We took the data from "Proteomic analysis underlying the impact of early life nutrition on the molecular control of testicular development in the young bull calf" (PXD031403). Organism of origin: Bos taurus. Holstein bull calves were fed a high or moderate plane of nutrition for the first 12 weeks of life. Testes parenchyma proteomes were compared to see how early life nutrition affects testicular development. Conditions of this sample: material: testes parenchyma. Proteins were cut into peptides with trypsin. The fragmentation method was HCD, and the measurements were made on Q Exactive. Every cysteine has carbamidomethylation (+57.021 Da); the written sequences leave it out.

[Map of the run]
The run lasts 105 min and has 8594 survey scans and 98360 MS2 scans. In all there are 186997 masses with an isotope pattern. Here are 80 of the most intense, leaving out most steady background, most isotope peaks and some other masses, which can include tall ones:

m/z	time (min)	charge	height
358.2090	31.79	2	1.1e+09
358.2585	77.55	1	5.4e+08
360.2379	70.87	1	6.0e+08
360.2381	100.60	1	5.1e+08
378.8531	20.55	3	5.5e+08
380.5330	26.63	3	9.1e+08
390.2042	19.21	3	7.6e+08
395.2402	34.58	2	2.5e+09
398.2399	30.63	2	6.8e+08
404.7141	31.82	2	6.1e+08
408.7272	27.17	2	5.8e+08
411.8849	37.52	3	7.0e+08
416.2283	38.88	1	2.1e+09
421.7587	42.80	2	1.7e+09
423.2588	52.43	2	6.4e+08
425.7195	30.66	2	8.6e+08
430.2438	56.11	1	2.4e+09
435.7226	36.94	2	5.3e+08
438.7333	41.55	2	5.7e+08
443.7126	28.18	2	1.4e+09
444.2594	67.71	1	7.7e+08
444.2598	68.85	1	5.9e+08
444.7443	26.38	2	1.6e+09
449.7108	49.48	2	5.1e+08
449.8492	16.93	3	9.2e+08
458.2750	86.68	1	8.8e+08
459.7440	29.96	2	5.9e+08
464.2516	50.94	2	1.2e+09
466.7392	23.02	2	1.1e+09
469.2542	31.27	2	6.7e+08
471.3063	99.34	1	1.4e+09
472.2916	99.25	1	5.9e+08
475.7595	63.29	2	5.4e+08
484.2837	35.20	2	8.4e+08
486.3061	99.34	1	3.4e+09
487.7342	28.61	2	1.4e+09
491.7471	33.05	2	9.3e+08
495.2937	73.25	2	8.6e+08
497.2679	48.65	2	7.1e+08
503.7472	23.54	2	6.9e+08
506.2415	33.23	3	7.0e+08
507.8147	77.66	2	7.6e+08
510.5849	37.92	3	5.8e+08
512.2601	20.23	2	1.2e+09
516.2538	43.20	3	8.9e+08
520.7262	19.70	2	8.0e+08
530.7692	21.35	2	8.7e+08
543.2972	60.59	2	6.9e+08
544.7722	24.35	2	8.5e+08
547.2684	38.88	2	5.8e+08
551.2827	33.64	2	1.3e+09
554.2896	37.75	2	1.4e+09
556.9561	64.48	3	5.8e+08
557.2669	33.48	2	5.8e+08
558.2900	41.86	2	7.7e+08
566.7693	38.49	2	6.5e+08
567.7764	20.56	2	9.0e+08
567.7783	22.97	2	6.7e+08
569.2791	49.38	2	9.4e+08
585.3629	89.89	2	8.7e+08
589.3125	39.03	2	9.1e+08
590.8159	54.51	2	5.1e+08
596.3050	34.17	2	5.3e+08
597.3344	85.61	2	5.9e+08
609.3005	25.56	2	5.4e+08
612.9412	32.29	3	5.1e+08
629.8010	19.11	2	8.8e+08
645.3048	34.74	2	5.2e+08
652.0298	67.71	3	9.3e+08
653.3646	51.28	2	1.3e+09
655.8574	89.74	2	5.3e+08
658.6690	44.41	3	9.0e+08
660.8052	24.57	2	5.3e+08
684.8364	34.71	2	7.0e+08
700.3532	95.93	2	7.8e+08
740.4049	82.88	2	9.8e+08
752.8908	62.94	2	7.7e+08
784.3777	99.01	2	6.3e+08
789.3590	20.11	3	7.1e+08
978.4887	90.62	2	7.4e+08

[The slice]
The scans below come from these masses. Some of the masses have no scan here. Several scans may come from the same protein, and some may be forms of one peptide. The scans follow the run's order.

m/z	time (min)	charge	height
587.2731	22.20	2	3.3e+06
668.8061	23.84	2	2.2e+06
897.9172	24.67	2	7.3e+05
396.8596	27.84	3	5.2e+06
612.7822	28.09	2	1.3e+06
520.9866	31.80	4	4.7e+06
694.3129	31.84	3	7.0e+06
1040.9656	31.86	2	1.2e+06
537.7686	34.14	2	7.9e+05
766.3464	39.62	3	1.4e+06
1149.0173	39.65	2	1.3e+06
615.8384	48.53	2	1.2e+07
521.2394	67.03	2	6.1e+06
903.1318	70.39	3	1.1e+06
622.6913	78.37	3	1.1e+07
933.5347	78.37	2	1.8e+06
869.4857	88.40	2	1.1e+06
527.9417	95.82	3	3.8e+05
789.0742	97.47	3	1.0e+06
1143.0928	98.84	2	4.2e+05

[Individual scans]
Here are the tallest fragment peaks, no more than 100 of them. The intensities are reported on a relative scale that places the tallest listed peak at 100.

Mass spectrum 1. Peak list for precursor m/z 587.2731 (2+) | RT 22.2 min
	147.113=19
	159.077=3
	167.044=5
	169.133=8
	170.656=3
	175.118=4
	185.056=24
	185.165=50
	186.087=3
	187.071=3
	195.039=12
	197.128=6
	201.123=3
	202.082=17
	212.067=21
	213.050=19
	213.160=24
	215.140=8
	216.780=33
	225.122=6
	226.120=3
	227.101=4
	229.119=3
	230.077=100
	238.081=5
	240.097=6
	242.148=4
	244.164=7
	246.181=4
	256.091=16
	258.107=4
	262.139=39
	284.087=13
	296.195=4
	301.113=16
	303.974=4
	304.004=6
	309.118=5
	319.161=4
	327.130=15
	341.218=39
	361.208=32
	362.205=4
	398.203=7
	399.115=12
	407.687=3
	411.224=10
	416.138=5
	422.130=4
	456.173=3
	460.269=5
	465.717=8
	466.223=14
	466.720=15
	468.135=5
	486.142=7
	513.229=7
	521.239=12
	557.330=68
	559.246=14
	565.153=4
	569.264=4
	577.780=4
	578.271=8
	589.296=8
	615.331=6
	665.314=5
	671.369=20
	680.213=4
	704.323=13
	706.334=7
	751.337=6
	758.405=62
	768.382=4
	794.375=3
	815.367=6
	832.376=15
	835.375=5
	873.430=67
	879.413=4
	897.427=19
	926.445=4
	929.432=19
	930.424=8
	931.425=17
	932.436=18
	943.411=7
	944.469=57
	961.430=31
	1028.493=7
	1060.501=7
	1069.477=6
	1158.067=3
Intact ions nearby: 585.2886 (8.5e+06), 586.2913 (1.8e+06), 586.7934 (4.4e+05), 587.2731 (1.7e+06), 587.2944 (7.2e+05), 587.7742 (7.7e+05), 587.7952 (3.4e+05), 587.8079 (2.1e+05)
Fragment ions:
147.113  y1 +K
262.139  y2 +D
361.208  y3 +V
557.330  y5 +PV
671.369  y6 +N
758.405  y7 +S
873.430  y8 +D
944.469  y9 +A
230.077  b2 +DN
301.113  b3 +A
416.138  b4 +D
521.239  y10-NH3^2
212.067  b2-H2O
213.050  b2-NH3
284.087  b3-NH3
399.115  b4-NH3
486.142  b5-NH3
202.082  a2
578.271  prec-H2O^2
159.077  int(AD-CO)
169.133  int(PV-CO)
186.087  int(NA)
187.071  int(AD)
197.128  int(PV)
296.195  int(PVV)
398.203  int(SNPV)
411.224  int(PVVD)
Proposed peptides:
1. DNADSNPVVDK: 99%
From: Kinectin 1 (KTN1, A0AAA9SFW6)

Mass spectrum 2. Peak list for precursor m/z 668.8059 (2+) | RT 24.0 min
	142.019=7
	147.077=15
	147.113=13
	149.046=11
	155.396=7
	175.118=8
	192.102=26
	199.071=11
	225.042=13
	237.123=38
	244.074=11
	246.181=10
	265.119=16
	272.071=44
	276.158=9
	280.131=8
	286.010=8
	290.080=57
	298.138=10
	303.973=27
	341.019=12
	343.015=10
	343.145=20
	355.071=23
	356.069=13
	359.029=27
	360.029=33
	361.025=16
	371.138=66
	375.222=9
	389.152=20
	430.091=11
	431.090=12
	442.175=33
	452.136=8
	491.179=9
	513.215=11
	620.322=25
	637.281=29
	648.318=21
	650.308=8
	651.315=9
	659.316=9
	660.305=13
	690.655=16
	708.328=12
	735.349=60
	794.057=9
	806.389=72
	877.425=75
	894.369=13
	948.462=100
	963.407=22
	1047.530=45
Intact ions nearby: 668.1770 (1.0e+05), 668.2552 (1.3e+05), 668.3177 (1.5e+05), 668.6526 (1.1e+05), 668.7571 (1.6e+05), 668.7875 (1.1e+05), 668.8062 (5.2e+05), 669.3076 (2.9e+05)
Fragment ions:
147.113  y1 +K
246.181  y2 +V
375.222  y3 +E
648.318  y6 +GSE
735.349  y7 +S
806.389  y8 +A
877.425  y9 +A
948.462  y10 +A
1047.530  y11 +V
290.080  b2 +EC
389.152  b3 +V
272.071  b2-H2O
371.138  b3-H2O
442.175  b4-H2O
513.215  b5-H2O
Proposed peptides:
1. ECVAAASGSEEVK: 99%
From: Kinectin 1 (KTN1, A0AAA9SFW6)

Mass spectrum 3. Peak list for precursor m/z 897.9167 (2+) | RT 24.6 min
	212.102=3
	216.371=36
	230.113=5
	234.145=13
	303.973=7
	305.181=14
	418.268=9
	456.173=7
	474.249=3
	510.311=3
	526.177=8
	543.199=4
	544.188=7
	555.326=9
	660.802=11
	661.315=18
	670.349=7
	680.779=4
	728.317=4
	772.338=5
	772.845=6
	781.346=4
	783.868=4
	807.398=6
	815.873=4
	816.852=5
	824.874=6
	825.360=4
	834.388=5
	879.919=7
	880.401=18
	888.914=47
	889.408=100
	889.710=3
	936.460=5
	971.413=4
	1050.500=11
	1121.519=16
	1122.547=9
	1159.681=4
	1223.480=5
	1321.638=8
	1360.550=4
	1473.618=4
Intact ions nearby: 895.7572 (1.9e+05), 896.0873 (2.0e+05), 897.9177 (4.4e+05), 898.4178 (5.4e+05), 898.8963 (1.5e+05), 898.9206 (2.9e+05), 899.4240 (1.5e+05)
Fragment ions:
234.145  y2 +SK
305.181  y3 +A
418.268  y4 +L
555.326  y5 +H
670.349  y6 +D
807.398  y7 +H
936.460  y8 +E
1050.500  y9 +N
1121.519  y10 +A
1321.638  y12 +SL
661.315  y12^2
230.113  b2 +QT
781.346  b14^2
824.874  b15^2 +S
825.360  y15-NH3^2
212.102  b2-H2O
456.173  b4-H2O
543.199  b5-H2O
544.188  b5-NH3
728.317  b7-NH3
971.413  b9-NH3
1223.480  b11-NH3
1360.550  b12-NH3
680.779  b12-NH3^2
1473.618  b13-NH3
772.338  b14-H2O^2
772.845  b14-NH3^2
815.873  b15-H2O^2
888.914  prec-H2O^2
889.408  prec-NH3^2
Proposed peptides:
1. QTEDSLANEHDHLASK: 99%
From: Kinectin 1 (KTN1, A0AAA9SFW6)

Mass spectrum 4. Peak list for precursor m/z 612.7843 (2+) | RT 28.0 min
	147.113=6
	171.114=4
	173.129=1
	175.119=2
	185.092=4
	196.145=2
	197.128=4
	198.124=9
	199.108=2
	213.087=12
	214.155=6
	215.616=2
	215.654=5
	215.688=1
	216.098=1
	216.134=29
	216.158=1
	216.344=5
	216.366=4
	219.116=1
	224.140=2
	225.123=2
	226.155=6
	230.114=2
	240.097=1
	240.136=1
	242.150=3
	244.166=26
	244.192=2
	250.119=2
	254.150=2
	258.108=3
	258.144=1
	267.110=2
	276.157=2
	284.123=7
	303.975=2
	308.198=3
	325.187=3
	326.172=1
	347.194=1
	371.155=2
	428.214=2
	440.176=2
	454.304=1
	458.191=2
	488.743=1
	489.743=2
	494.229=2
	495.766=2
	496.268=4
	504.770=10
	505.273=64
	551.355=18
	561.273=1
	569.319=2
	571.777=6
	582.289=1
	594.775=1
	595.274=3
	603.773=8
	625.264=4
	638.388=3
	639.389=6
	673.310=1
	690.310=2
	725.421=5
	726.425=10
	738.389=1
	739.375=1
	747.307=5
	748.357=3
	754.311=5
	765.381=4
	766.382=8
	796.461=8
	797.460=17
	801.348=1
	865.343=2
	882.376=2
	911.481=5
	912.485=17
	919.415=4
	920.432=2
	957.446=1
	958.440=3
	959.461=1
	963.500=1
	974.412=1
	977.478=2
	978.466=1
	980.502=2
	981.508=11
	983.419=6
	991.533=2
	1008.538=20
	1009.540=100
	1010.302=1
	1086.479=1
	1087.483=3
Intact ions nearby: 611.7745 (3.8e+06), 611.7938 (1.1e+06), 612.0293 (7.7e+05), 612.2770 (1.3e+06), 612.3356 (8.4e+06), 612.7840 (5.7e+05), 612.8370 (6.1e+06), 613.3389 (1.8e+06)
Fragment ions:
147.113  y1 +K
276.157  y2 +E
347.194  y3 +A
494.229  y4 +M[Oxidation]
625.264  y5 +M
754.311  y6 +E
882.376  y7 +Q
983.419  y8 +T
242.150  b2 +QL
258.144  y2-H2O
561.273  y5-CH4SO
690.310  y6-CH4SO
865.343  y7-NH3
919.415  y8-CH4SO
224.140  b2-H2O
225.123  b2-NH3
325.187  b3-H2O
326.172  b3-NH3
582.289  b5-H2O
214.155  a2
603.773  prec-H2O^2
Proposed peptides:
1. QLTQEMM[Oxidation]AEK: 85%
2. QLTQEM[Oxidation]MAEK: 5%
The fragments leave the site open.
From: Kinectin 1 (KTN1, A0AAA9SFW6)

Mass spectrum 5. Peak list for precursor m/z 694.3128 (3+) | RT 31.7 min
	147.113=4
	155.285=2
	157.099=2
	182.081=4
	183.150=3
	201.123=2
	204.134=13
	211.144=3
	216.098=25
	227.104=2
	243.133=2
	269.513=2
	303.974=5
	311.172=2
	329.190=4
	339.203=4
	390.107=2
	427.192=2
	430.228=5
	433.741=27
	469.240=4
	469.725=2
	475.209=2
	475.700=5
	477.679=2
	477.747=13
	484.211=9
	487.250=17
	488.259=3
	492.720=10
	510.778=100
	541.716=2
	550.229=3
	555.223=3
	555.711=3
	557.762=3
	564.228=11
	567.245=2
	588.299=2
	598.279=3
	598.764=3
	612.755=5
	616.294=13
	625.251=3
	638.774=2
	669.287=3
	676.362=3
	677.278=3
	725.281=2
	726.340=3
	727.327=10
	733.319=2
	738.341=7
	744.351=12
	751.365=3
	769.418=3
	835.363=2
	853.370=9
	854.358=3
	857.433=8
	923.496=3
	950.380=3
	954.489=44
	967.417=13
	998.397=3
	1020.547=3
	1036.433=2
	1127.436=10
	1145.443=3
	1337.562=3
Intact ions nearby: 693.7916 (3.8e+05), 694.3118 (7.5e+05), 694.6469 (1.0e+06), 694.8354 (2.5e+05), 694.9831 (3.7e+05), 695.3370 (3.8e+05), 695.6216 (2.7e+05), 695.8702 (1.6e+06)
Fragment ions:
147.113  y1 +K
204.134  y2 +G
430.228  y4 +PE
487.250  y5 +G
616.294  y6 +E
744.351  y7 +Q
857.433  y8 +L
954.489  y9 +P
477.747  y9^2
557.762  y10^2 +C
625.251  b5
738.341  b6 +I
853.370  b7 +D
427.192  b7^2
967.417  b8 +N
484.211  b8^2
1127.436  b9 +C
564.228  b9^2
612.755  b10^2 +P
1337.562  b11 +L
669.287  b11^2
733.319  b12^2 +Q
469.240  y5-H2O
598.279  y6-H2O
726.340  y7-H2O
727.327  y7-NH3
835.363  b7-H2O
950.380  b8-NH3
475.209  b8-H2O^2
475.700  b8-NH3^2
555.223  b9-H2O^2
555.711  b9-NH3^2
183.150  int(PL-CO)
211.144  int(PL)
227.104  int(PE)
339.203  int(PLQ)
390.107  int(DNC)
Proposed peptides:
1. KHDEDIDNCPLQEGPEGK: 99%
From: Probable cystatin-15 (Q2NKZ5)

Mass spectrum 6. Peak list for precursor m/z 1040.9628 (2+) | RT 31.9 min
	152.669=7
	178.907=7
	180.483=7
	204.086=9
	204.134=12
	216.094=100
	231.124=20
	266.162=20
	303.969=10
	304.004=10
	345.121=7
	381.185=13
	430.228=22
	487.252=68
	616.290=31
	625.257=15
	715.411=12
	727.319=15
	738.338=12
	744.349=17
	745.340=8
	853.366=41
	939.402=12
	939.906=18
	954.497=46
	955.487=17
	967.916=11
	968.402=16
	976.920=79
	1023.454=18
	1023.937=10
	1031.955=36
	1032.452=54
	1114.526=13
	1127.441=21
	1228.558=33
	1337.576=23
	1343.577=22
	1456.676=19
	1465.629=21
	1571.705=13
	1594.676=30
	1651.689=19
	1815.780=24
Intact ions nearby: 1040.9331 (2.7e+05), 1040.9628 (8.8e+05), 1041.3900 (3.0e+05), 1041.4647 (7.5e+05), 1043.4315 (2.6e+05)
Same neutral mass as scan 5, at another charge and at about the same time. Shared peaks include scan 5's b9, b11, y2, y4, y5, y6, y7 and y9.
Fragment ions:
204.134  y2 +GK
430.228  y4 +PE
487.252  y5 +G
616.290  y6 +E
744.349  y7 +Q
954.497  y9 +PL
1114.526  y10 +C
1228.558  y11 +N
1343.577  y12 +D
1456.676  y13 +I
1571.705  y14 +D
1815.780  y16 +DE
976.920  y17^2 +H
266.162  b2 +KH
381.185  b3 +D
625.257  b5 +ED
738.338  b6 +I
853.366  b7 +D
1127.441  b9 +NC
1337.576  b11 +PL
1465.629  b12 +Q
1594.676  b13 +E
1651.689  b14 +G
939.402  b16^2 +PE
967.916  b17^2 +G
727.319  y7-NH3
968.402  y17-NH3^2
1031.955  prec-H2O^2
1032.452  prec-NH3^2
939.906  b16^2 iso1
Proposed peptides:
1. KHDEDIDNCPLQEGPEGK: 99%
From: Probable cystatin-15 (Q2NKZ5)

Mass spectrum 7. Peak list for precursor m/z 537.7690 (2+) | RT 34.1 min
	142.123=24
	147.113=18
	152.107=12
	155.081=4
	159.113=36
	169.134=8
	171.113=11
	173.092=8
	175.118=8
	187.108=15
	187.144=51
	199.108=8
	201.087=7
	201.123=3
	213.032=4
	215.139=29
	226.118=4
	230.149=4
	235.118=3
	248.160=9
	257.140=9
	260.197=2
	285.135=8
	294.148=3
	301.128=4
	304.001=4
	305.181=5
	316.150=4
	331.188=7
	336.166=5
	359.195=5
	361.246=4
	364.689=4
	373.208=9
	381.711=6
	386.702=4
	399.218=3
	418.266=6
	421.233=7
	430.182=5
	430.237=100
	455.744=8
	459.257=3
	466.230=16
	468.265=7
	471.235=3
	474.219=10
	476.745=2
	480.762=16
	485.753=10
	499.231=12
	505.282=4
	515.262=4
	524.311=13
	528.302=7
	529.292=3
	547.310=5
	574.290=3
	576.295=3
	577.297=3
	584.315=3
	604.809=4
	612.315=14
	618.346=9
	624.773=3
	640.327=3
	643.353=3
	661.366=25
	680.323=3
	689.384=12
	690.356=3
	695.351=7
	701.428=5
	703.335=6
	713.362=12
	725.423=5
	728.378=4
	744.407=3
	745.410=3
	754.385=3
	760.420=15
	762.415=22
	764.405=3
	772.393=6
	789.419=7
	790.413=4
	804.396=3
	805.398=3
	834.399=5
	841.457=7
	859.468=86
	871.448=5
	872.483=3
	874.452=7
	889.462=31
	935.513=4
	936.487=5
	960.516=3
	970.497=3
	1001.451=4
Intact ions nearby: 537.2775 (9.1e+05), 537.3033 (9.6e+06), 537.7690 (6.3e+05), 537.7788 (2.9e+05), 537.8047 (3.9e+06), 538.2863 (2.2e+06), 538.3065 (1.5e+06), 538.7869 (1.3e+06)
Fragment ions:
147.113  y1 +K
260.197  y2 +I
745.410  y6
373.208  y6^2
874.452  y7 +E
201.087  b2 +AE
728.378  y6-NH3
173.092  a2
Proposed peptides:
1. AEEELQDIK: 85%
From: Filamin A interacting protein 1 like (FILIP1L, F1MJB0)
Probable co-eluting peptide: SVEAAAELSAK, charge 2, m/z 538.29; its peaks: b2 187.108, y3 305.181, b3 316.150, y4 418.266, y5 547.310, y6 618.346, y7 689.384, y8 760.420, y9 889.462

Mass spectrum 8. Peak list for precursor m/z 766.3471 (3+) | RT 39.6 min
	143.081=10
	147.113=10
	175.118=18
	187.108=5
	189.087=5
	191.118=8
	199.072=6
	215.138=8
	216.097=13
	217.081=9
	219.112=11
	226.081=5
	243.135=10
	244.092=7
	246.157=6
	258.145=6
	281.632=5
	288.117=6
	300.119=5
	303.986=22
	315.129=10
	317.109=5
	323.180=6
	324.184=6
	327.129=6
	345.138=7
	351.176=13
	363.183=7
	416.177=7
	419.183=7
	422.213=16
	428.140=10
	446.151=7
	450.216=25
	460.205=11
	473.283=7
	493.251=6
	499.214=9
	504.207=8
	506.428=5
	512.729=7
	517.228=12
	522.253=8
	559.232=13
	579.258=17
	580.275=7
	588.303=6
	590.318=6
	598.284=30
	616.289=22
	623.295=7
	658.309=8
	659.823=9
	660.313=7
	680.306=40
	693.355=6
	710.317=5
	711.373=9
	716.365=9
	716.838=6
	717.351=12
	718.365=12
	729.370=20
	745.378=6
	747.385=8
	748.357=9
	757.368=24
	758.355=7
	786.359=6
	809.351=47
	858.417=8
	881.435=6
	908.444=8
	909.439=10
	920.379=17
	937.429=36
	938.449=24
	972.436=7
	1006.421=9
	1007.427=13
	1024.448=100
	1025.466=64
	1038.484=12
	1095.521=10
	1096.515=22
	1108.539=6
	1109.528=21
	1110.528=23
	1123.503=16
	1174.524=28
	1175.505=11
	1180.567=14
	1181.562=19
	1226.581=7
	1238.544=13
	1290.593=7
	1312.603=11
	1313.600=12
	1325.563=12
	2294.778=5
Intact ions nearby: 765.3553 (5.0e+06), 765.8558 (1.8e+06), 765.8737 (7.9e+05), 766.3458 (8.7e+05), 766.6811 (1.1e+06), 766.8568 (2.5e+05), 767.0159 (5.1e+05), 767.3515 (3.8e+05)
Fragment ions:
147.113  y1 +K
363.183  y3 +SE
450.216  y4 +S
579.258  y5 +E
680.306  y6 +T
809.351  y7 +E
937.429  y8 +Q
1024.448  y9 +S
512.729  y9^2
1123.503  y10 +V
1238.544  y11 +D
1325.563  y12 +S
143.081  b2 +AA
315.129  b4 +GD
416.177  b5 +T
517.228  b6 +T
616.289  b7 +V
729.370  b8 +I
858.417  b9 +E
1174.524  b12 +NSD
258.145  y2-H2O
920.379  y8-NH3
460.205  y8-H2O^2
1006.421  y9-H2O
1007.427  y9-NH3
504.207  y9-NH3^2
499.214  b6-H2O
598.284  b7-H2O
711.373  b8-H2O
187.108  int(VS)
189.087  int(DT-CO)
199.072  int(DT-H2O)
215.138  int(IE-CO)
216.097  int(SQ)
217.081  int(DT)
226.081  int(EN-H2O)
243.135  int(IE)
244.092  int(EN)
317.109  int(NSD)
327.129  int(SQE-H2O)
345.138  int(SQE)
446.151  int(ENSD)
Proposed peptides:
1. AAGDTTVIENSDVSQETESSEK: 99%
From: Kinectin 1 (KTN1, A0AAA9SFW6)
Probable co-eluting peptide: VGGHAAEYGAEALER, charge 2, m/z 765.37; its peaks: y1 175.118, b4 351.176, b5 422.213, b6 493.251, y7 745.378, y8 908.444, b13 1226.581

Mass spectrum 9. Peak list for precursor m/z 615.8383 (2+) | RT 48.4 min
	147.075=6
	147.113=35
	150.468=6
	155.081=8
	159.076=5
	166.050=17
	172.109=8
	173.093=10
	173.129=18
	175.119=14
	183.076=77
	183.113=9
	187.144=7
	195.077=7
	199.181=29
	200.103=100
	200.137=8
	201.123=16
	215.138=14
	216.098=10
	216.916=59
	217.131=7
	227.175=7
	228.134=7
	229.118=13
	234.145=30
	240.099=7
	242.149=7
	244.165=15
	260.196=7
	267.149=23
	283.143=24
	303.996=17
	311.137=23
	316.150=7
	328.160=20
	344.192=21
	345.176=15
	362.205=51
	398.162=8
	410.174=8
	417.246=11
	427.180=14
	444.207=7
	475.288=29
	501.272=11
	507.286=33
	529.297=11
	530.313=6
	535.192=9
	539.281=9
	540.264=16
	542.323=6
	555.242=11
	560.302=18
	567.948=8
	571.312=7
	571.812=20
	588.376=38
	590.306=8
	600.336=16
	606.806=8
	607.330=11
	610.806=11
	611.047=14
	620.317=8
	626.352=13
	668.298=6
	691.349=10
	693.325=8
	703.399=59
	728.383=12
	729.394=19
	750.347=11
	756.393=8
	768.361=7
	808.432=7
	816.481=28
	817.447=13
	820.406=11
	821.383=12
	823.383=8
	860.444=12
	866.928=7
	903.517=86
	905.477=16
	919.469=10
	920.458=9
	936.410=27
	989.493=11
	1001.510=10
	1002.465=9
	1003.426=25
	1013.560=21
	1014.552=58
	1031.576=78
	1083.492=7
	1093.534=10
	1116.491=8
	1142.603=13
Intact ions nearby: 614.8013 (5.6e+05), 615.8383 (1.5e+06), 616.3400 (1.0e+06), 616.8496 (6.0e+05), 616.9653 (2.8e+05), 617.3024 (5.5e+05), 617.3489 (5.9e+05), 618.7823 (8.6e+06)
Fragment ions:
147.113  y1 +K
234.145  y2 +S
362.205  y3 +Q
475.288  y4 +I
588.376  y5 +L
703.399  y6 +D
816.481  y7 +L
903.517  y8 +S
1031.576  y9 +Q
200.103  b2 +AQ
328.160  b3 +Q
756.393  b7
344.192  y3-H2O
345.176  y3-NH3
1013.560  y9-H2O
1014.552  y9-NH3
507.286  y9-H2O^2
1142.603  y10-NH3
571.312  y10-H2O^2
571.812  y10-NH3^2
183.076  b2-NH3
311.137  b3-NH3
172.109  a2
607.330  prec-NH3^2
173.129  int(SL-CO)
183.113  int(SL-H2O)
199.181  int(LI-CO)
201.123  int(SL)
216.098  int(QS)
227.175  int(LI)
229.118  int(LD)
242.149  int(IQ)
316.150  int(SLD)
444.207  int(QSLD)
Proposed peptides:
1. AQQSLDLIQSK: 99%
From: Kinectin 1 (KTN1, A0AAA9SFW6)
Probable co-eluting peptide: FFDACADAVSK, charge 2, m/z 615.78; its peaks: b3 410.174, y7 750.347, y8 821.383, y9 936.410

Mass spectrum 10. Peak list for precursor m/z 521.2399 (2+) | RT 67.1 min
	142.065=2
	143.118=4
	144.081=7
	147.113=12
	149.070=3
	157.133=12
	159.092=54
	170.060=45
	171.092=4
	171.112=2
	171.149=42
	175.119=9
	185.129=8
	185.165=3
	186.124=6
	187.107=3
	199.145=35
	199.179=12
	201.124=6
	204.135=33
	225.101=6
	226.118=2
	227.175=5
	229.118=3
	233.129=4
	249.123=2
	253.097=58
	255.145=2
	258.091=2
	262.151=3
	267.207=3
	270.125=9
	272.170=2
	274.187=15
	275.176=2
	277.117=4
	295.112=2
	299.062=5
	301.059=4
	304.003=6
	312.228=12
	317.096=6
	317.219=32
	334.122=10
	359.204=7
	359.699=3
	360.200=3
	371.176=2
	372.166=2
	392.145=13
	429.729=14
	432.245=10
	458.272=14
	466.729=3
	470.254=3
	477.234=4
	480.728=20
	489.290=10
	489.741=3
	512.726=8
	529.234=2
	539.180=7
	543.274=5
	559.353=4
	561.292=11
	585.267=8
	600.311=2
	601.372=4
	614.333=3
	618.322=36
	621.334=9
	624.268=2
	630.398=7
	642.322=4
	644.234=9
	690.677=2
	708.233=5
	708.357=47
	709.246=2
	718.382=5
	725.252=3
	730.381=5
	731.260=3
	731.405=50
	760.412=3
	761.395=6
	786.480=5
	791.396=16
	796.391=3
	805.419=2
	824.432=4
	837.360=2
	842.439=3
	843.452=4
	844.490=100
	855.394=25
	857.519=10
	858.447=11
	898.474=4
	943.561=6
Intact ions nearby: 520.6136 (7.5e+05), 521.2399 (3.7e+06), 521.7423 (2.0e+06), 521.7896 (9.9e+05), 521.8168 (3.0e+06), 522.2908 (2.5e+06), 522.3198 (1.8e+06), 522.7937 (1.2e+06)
Fragment ions:
147.113  y1 +K
204.135  y2 +G
317.219  y3 +I
432.245  y4 +D
561.292  y5 +E
708.357  y6 +F
855.394  y7 +M[Oxidation]
334.122  b2 +WM[Oxidation]
186.124  y2-H2O
187.107  y2-NH3
543.274  y5-H2O
791.396  y7-CH4SO
270.125  b2-CH4SO
512.726  prec-NH3^2
392.145  int(FED)
539.180  int(M[Oxidation]FED)
159.092  Imm-W
Proposed peptides:
1. WM[Oxidation]FEDIGK: 99%
From: Probable cystatin-15 (Q2NKZ5)

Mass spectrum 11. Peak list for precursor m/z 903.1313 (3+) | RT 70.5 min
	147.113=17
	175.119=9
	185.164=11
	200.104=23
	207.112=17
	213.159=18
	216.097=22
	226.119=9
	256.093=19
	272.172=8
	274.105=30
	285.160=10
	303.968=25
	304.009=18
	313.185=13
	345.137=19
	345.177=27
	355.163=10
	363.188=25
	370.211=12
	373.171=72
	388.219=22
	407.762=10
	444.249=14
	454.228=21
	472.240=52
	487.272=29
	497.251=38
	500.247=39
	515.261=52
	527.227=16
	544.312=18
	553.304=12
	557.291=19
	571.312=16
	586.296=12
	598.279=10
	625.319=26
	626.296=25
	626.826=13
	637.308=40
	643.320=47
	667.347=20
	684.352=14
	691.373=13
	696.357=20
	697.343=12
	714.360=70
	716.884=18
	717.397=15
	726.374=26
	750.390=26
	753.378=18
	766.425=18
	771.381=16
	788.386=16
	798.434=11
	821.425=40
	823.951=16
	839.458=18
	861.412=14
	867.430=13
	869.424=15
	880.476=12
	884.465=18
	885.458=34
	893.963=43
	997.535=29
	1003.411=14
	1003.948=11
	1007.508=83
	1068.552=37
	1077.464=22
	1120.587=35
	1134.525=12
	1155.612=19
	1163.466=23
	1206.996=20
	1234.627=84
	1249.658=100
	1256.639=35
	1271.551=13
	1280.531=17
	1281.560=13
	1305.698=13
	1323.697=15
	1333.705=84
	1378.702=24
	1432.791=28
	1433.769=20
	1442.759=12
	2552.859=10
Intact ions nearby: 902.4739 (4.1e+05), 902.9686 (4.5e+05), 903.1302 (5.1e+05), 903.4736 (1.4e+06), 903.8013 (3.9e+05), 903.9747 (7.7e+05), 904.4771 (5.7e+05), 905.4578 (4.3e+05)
Fragment ions:
147.113  y1 +K
726.374  y6
839.458  y7 +L
997.535  y9 +SA
1068.552  y10 +A
1155.612  y11 +S
1256.639  y12 +T
884.465  y17^2
200.104  b2 +AQ
313.185  b3 +I
626.826  b11^2
1323.697  b12 +A
684.352  y13-NH3^2
1234.627  b11-H2O
Proposed peptides:
1. AQIQQFHSQIAAQTSASALAEELHK: 99%
From: Kinectin 1 (KTN1, A0AAA9SFW6)

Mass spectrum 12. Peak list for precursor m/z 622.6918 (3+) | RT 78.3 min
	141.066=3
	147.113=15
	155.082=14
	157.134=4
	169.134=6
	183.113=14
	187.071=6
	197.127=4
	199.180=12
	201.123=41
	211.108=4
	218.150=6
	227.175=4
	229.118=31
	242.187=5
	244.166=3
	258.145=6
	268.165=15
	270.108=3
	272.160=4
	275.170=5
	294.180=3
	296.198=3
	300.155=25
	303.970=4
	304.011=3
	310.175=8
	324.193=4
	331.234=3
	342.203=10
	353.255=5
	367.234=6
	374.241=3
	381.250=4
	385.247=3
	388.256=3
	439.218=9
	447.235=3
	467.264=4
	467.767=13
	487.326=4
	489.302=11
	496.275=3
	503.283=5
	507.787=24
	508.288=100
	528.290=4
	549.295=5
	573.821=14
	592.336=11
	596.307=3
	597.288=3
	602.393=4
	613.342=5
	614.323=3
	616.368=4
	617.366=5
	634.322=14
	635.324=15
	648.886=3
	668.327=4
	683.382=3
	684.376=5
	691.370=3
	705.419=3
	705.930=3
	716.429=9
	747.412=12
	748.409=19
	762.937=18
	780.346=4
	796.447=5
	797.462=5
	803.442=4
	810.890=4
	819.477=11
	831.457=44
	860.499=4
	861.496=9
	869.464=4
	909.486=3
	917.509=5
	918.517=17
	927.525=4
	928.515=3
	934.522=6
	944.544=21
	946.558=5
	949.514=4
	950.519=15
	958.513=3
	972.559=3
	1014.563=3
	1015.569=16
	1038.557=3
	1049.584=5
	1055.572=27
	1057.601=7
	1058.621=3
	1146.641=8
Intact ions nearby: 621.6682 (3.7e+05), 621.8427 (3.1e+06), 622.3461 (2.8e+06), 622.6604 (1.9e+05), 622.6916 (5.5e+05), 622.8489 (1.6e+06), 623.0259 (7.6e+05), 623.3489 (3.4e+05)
Fragment ions:
147.113  y1 +K
275.170  y2 +Q
388.256  y3 +I
487.326  y4 +V
244.166  y4^2
616.368  y5 +E
958.513  y8 +DQV
1055.572  y9 +P
528.290  y9^2
592.336  y10^2 +K
648.886  y11^2 +I
705.419  y12^2 +L
762.937  y13^2 +D
819.477  y14^2 +I
229.118  b2 +EV
342.203  b3 +I
796.447  b14^2
258.145  y2-NH3
1038.557  y9-NH3
860.499  y15-NH3^2
211.108  b2-H2O
324.193  b3-H2O
439.218  b4-H2O
503.283  b9-H2O^2
201.123  a2
668.327  int(PDQVEV)
Proposed peptides:
1. EVIDLIKPDQVEVIQK: 99%
From: Kinectin 1 (KTN1, A0AAA9SFW6)
Probable co-eluting peptide: LDPGLIMEQVK, charge 2, m/z 621.84; its peaks: y3 374.241, b5 496.275, y5 634.322, y6 747.412, y8 917.509, y9 1014.563

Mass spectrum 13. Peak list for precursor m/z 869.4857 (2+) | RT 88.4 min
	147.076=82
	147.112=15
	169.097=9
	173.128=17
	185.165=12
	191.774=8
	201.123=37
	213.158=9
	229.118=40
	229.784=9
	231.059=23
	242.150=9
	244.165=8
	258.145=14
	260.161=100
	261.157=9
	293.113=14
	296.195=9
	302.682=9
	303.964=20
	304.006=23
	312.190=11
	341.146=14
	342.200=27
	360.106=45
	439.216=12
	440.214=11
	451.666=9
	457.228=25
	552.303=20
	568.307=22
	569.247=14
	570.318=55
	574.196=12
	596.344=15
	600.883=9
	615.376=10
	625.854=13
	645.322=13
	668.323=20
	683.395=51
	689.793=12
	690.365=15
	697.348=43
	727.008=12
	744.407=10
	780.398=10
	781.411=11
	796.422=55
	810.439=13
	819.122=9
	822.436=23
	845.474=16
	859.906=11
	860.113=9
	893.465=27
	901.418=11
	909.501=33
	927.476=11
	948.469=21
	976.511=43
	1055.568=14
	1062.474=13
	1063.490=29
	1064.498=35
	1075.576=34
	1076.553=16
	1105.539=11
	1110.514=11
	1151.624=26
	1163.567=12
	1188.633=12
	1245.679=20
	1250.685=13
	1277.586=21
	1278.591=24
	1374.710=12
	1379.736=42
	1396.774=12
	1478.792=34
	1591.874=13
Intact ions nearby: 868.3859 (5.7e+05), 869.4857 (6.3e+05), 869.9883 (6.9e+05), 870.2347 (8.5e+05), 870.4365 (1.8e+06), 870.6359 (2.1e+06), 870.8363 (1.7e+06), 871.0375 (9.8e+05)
Compared with scan 12, the neutral mass is about 128.10 Da lighter. Recurring here: scan 12's b2 and b3. Shifted by that mass: that scan's y2 to 147.076 (y1 here), y3 to 260.161 (y2 here), y9 to 927.476 (y8 here).
Fragment ions:
147.076  y1 +Q
260.161  y2 +I
927.476  y8
1055.568  y9 +K
1396.774  y12 +DLI
229.118  b2 +EV
342.200  b3 +I
457.228  b4 +D
570.318  b5 +L
683.395  b6 +I
1151.624  b10
1250.685  b11 +V
625.854  b11^2
1379.736  b12 +E
690.365  b12^2
1478.792  b13 +V
1591.874  b14 +I
242.150  y2-H2O
439.216  b4-H2O
552.303  b5-H2O
201.123  a2
341.146  int(PDQ)
440.214  int(PDQV)
668.323  int(PDQVEV)
Proposed peptides:
1. EVIDLIKPDQVEVIQ: 99%
From: Kinectin 1 (KTN1, A0AAA9SFW6)

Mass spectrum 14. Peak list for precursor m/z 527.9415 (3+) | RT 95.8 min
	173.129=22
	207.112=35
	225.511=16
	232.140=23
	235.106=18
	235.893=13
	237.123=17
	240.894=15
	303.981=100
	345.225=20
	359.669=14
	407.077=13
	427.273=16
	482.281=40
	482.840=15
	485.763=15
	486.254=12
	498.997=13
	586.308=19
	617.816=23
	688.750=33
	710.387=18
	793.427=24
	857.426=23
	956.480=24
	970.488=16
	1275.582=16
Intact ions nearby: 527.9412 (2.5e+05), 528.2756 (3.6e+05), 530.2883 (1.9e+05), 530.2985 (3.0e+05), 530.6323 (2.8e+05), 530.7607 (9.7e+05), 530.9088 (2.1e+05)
Fragment ions:
232.140  y2 +GR
345.225  y3 +L
482.281  y4 +H
710.387  y6 +DL
857.426  y7 +M[Oxidation]
485.763  y8^2 +L
617.816  y10^2 +TY
235.106  b2 +FS
793.427  y7-CH4SO
207.112  a2
Proposed peptides:
1. FSLTYLM[Oxidation]DLHLGR: 99%
From: Probable cystatin-15 (Q2NKZ5)

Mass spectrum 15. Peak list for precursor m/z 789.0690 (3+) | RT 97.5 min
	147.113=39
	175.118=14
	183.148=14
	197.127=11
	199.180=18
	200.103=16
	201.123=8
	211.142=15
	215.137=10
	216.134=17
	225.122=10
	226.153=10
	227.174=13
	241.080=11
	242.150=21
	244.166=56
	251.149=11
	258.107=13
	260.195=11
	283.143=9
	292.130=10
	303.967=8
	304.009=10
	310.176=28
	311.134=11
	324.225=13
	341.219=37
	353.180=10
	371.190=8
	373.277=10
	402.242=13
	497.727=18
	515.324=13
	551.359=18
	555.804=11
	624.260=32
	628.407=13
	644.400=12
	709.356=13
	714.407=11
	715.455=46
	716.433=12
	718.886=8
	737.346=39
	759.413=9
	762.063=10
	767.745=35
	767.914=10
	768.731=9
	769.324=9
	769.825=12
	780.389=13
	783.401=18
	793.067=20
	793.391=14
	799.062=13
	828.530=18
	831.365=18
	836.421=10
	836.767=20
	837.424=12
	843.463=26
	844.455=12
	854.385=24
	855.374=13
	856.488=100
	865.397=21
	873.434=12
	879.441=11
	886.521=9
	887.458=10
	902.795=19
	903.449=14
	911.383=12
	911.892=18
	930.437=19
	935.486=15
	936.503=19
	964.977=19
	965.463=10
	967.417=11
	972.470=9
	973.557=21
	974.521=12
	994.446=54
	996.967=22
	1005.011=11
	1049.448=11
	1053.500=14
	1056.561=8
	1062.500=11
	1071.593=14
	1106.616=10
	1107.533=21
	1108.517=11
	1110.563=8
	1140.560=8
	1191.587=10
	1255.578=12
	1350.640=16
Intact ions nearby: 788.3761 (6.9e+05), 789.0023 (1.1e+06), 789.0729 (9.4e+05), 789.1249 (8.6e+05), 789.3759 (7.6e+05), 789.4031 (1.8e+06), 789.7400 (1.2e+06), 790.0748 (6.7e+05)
Fragment ions:
147.113  y1 +K
260.195  y2 +L
373.277  y3 +L
714.407  y12^2
1005.011  y17^2
1062.500  y18^2 +D
1108.517  b10
996.967  b17^2
1053.500  b18^2 +L
930.437  b16-H2O^2
783.401  prec-NH3^3
Proposed peptides:
1. KLDDSYSEAVRQNEELN[Deamidated]LLK: 25%
2. KLDDSYSEAVRQN[Deamidated]EELNLLK: 15%
3. KLDDSYSEAVRQ[Deamidated]NEELNLLK: 5%
The fragments leave the site open.
From: Kinectin 1 (KTN1, A0AAA9SFW6), if the peptide is right

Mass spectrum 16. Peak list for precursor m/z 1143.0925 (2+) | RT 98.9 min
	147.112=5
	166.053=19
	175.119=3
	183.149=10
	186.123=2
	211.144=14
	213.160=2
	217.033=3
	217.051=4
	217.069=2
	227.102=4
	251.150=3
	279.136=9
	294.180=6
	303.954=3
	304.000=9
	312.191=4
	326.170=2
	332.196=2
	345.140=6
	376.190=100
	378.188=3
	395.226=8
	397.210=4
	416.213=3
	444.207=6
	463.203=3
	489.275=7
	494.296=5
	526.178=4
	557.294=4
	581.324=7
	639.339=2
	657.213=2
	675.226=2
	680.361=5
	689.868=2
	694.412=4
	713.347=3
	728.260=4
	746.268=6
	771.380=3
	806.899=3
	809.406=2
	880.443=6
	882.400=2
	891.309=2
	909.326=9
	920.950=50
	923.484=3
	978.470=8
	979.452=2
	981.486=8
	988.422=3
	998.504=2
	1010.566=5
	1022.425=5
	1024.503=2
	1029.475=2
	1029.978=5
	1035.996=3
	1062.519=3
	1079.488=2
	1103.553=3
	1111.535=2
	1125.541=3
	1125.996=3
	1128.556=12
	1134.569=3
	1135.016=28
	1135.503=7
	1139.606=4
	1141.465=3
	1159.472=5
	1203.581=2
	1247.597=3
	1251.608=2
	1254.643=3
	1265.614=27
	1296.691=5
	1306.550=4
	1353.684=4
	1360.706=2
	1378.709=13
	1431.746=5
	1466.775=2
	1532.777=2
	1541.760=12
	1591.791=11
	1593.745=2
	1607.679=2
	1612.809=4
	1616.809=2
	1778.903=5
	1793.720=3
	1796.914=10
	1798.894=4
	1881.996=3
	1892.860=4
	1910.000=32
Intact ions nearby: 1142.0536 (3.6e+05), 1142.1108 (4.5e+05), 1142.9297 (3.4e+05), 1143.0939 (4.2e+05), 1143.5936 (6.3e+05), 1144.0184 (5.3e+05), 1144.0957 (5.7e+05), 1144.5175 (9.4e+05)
Fragment ions:
166.053  y1 +M[Oxidation]
279.136  y2 +L
376.190  y3 +P
489.275  y4 +I
1062.519  y9
345.140  b3 +TEN
444.207  b4 +V
557.294  b5 +L
771.380  b7 +VD
1360.706  b12
1431.746  b13 +A
1532.777  b14 +T
1796.914  b16 +TY
1910.000  b17 +I
312.191  y3-CH4SO
639.339  b6-NH3
1616.809  b15-NH3
1778.903  b16-H2O
416.213  a4
1881.996  a17
1134.569  prec-NH3^2
Proposed peptides:
1. TENVLVDEPLIHATTYIPLM[Oxidation]: 85%
2. TENVLVDEPLIHATTYIP[Oxidation]LM: 10%
The fragments leave the site open.
From: Kinectin 1 (KTN1, A0AAA9SFW6)

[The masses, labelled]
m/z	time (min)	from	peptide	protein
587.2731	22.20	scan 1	DNADSNPVVDK	KTN1
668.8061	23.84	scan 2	ECVAAASGSEEVK	KTN1
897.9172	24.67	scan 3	QTEDSLANEHDHLASK	KTN1
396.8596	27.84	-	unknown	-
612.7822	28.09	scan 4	QLTQEMM[Oxidation]AEK (site uncertain)	KTN1
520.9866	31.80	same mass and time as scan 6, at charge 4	KHDEDIDNCPLQEGPEGK	Probable cystatin-15 (Q2NKZ5)
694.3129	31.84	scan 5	KHDEDIDNCPLQEGPEGK	Probable cystatin-15 (Q2NKZ5)
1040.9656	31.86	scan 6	KHDEDIDNCPLQEGPEGK	Probable cystatin-15 (Q2NKZ5)
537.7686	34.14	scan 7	AEEELQDIK	FILIP1L
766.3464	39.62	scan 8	AAGDTTVIENSDVSQETESSEK	KTN1
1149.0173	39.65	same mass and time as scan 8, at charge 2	AAGDTTVIENSDVSQETESSEK	KTN1
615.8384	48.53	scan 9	AQQSLDLIQSK	KTN1
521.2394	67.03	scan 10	WM[Oxidation]FEDIGK	Probable cystatin-15 (Q2NKZ5)
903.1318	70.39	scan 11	AQIQQFHSQIAAQTSASALAEELHK	KTN1
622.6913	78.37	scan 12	EVIDLIKPDQVEVIQK	KTN1
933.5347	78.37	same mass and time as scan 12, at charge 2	EVIDLIKPDQVEVIQK	KTN1
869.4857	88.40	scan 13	EVIDLIKPDQVEVIQ	KTN1
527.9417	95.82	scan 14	FSLTYLM[Oxidation]DLHLGR	Probable cystatin-15 (Q2NKZ5)
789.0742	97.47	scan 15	KLDDSYSEAVRQNEELN[Deamidated]LLK (only a guess)	KTN1, if the peptide is right
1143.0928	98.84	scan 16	TENVLVDEPLIHATTYIPLM[Oxidation] (site uncertain)	KTN1

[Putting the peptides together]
- Scans 1, 2, 3, 4, 8, 9, 11, 12, 13 and 16: 10 peptides of Kinectin 1 (KTN1, A0AAA9SFW6). These scans cover residues 218-248, 250-265, 357-366, 583-607, 618-633, 1104-1116, 1286-1296 and 1300-1321 of its 1357 residues. Scan 15 may belong here too.
- Scans 5, 6, 10 and 14: 3 peptides of Probable cystatin-15 (Q2NKZ5). These scans cover residues 21-28, 67-79 and 84-101 of its 128 residues.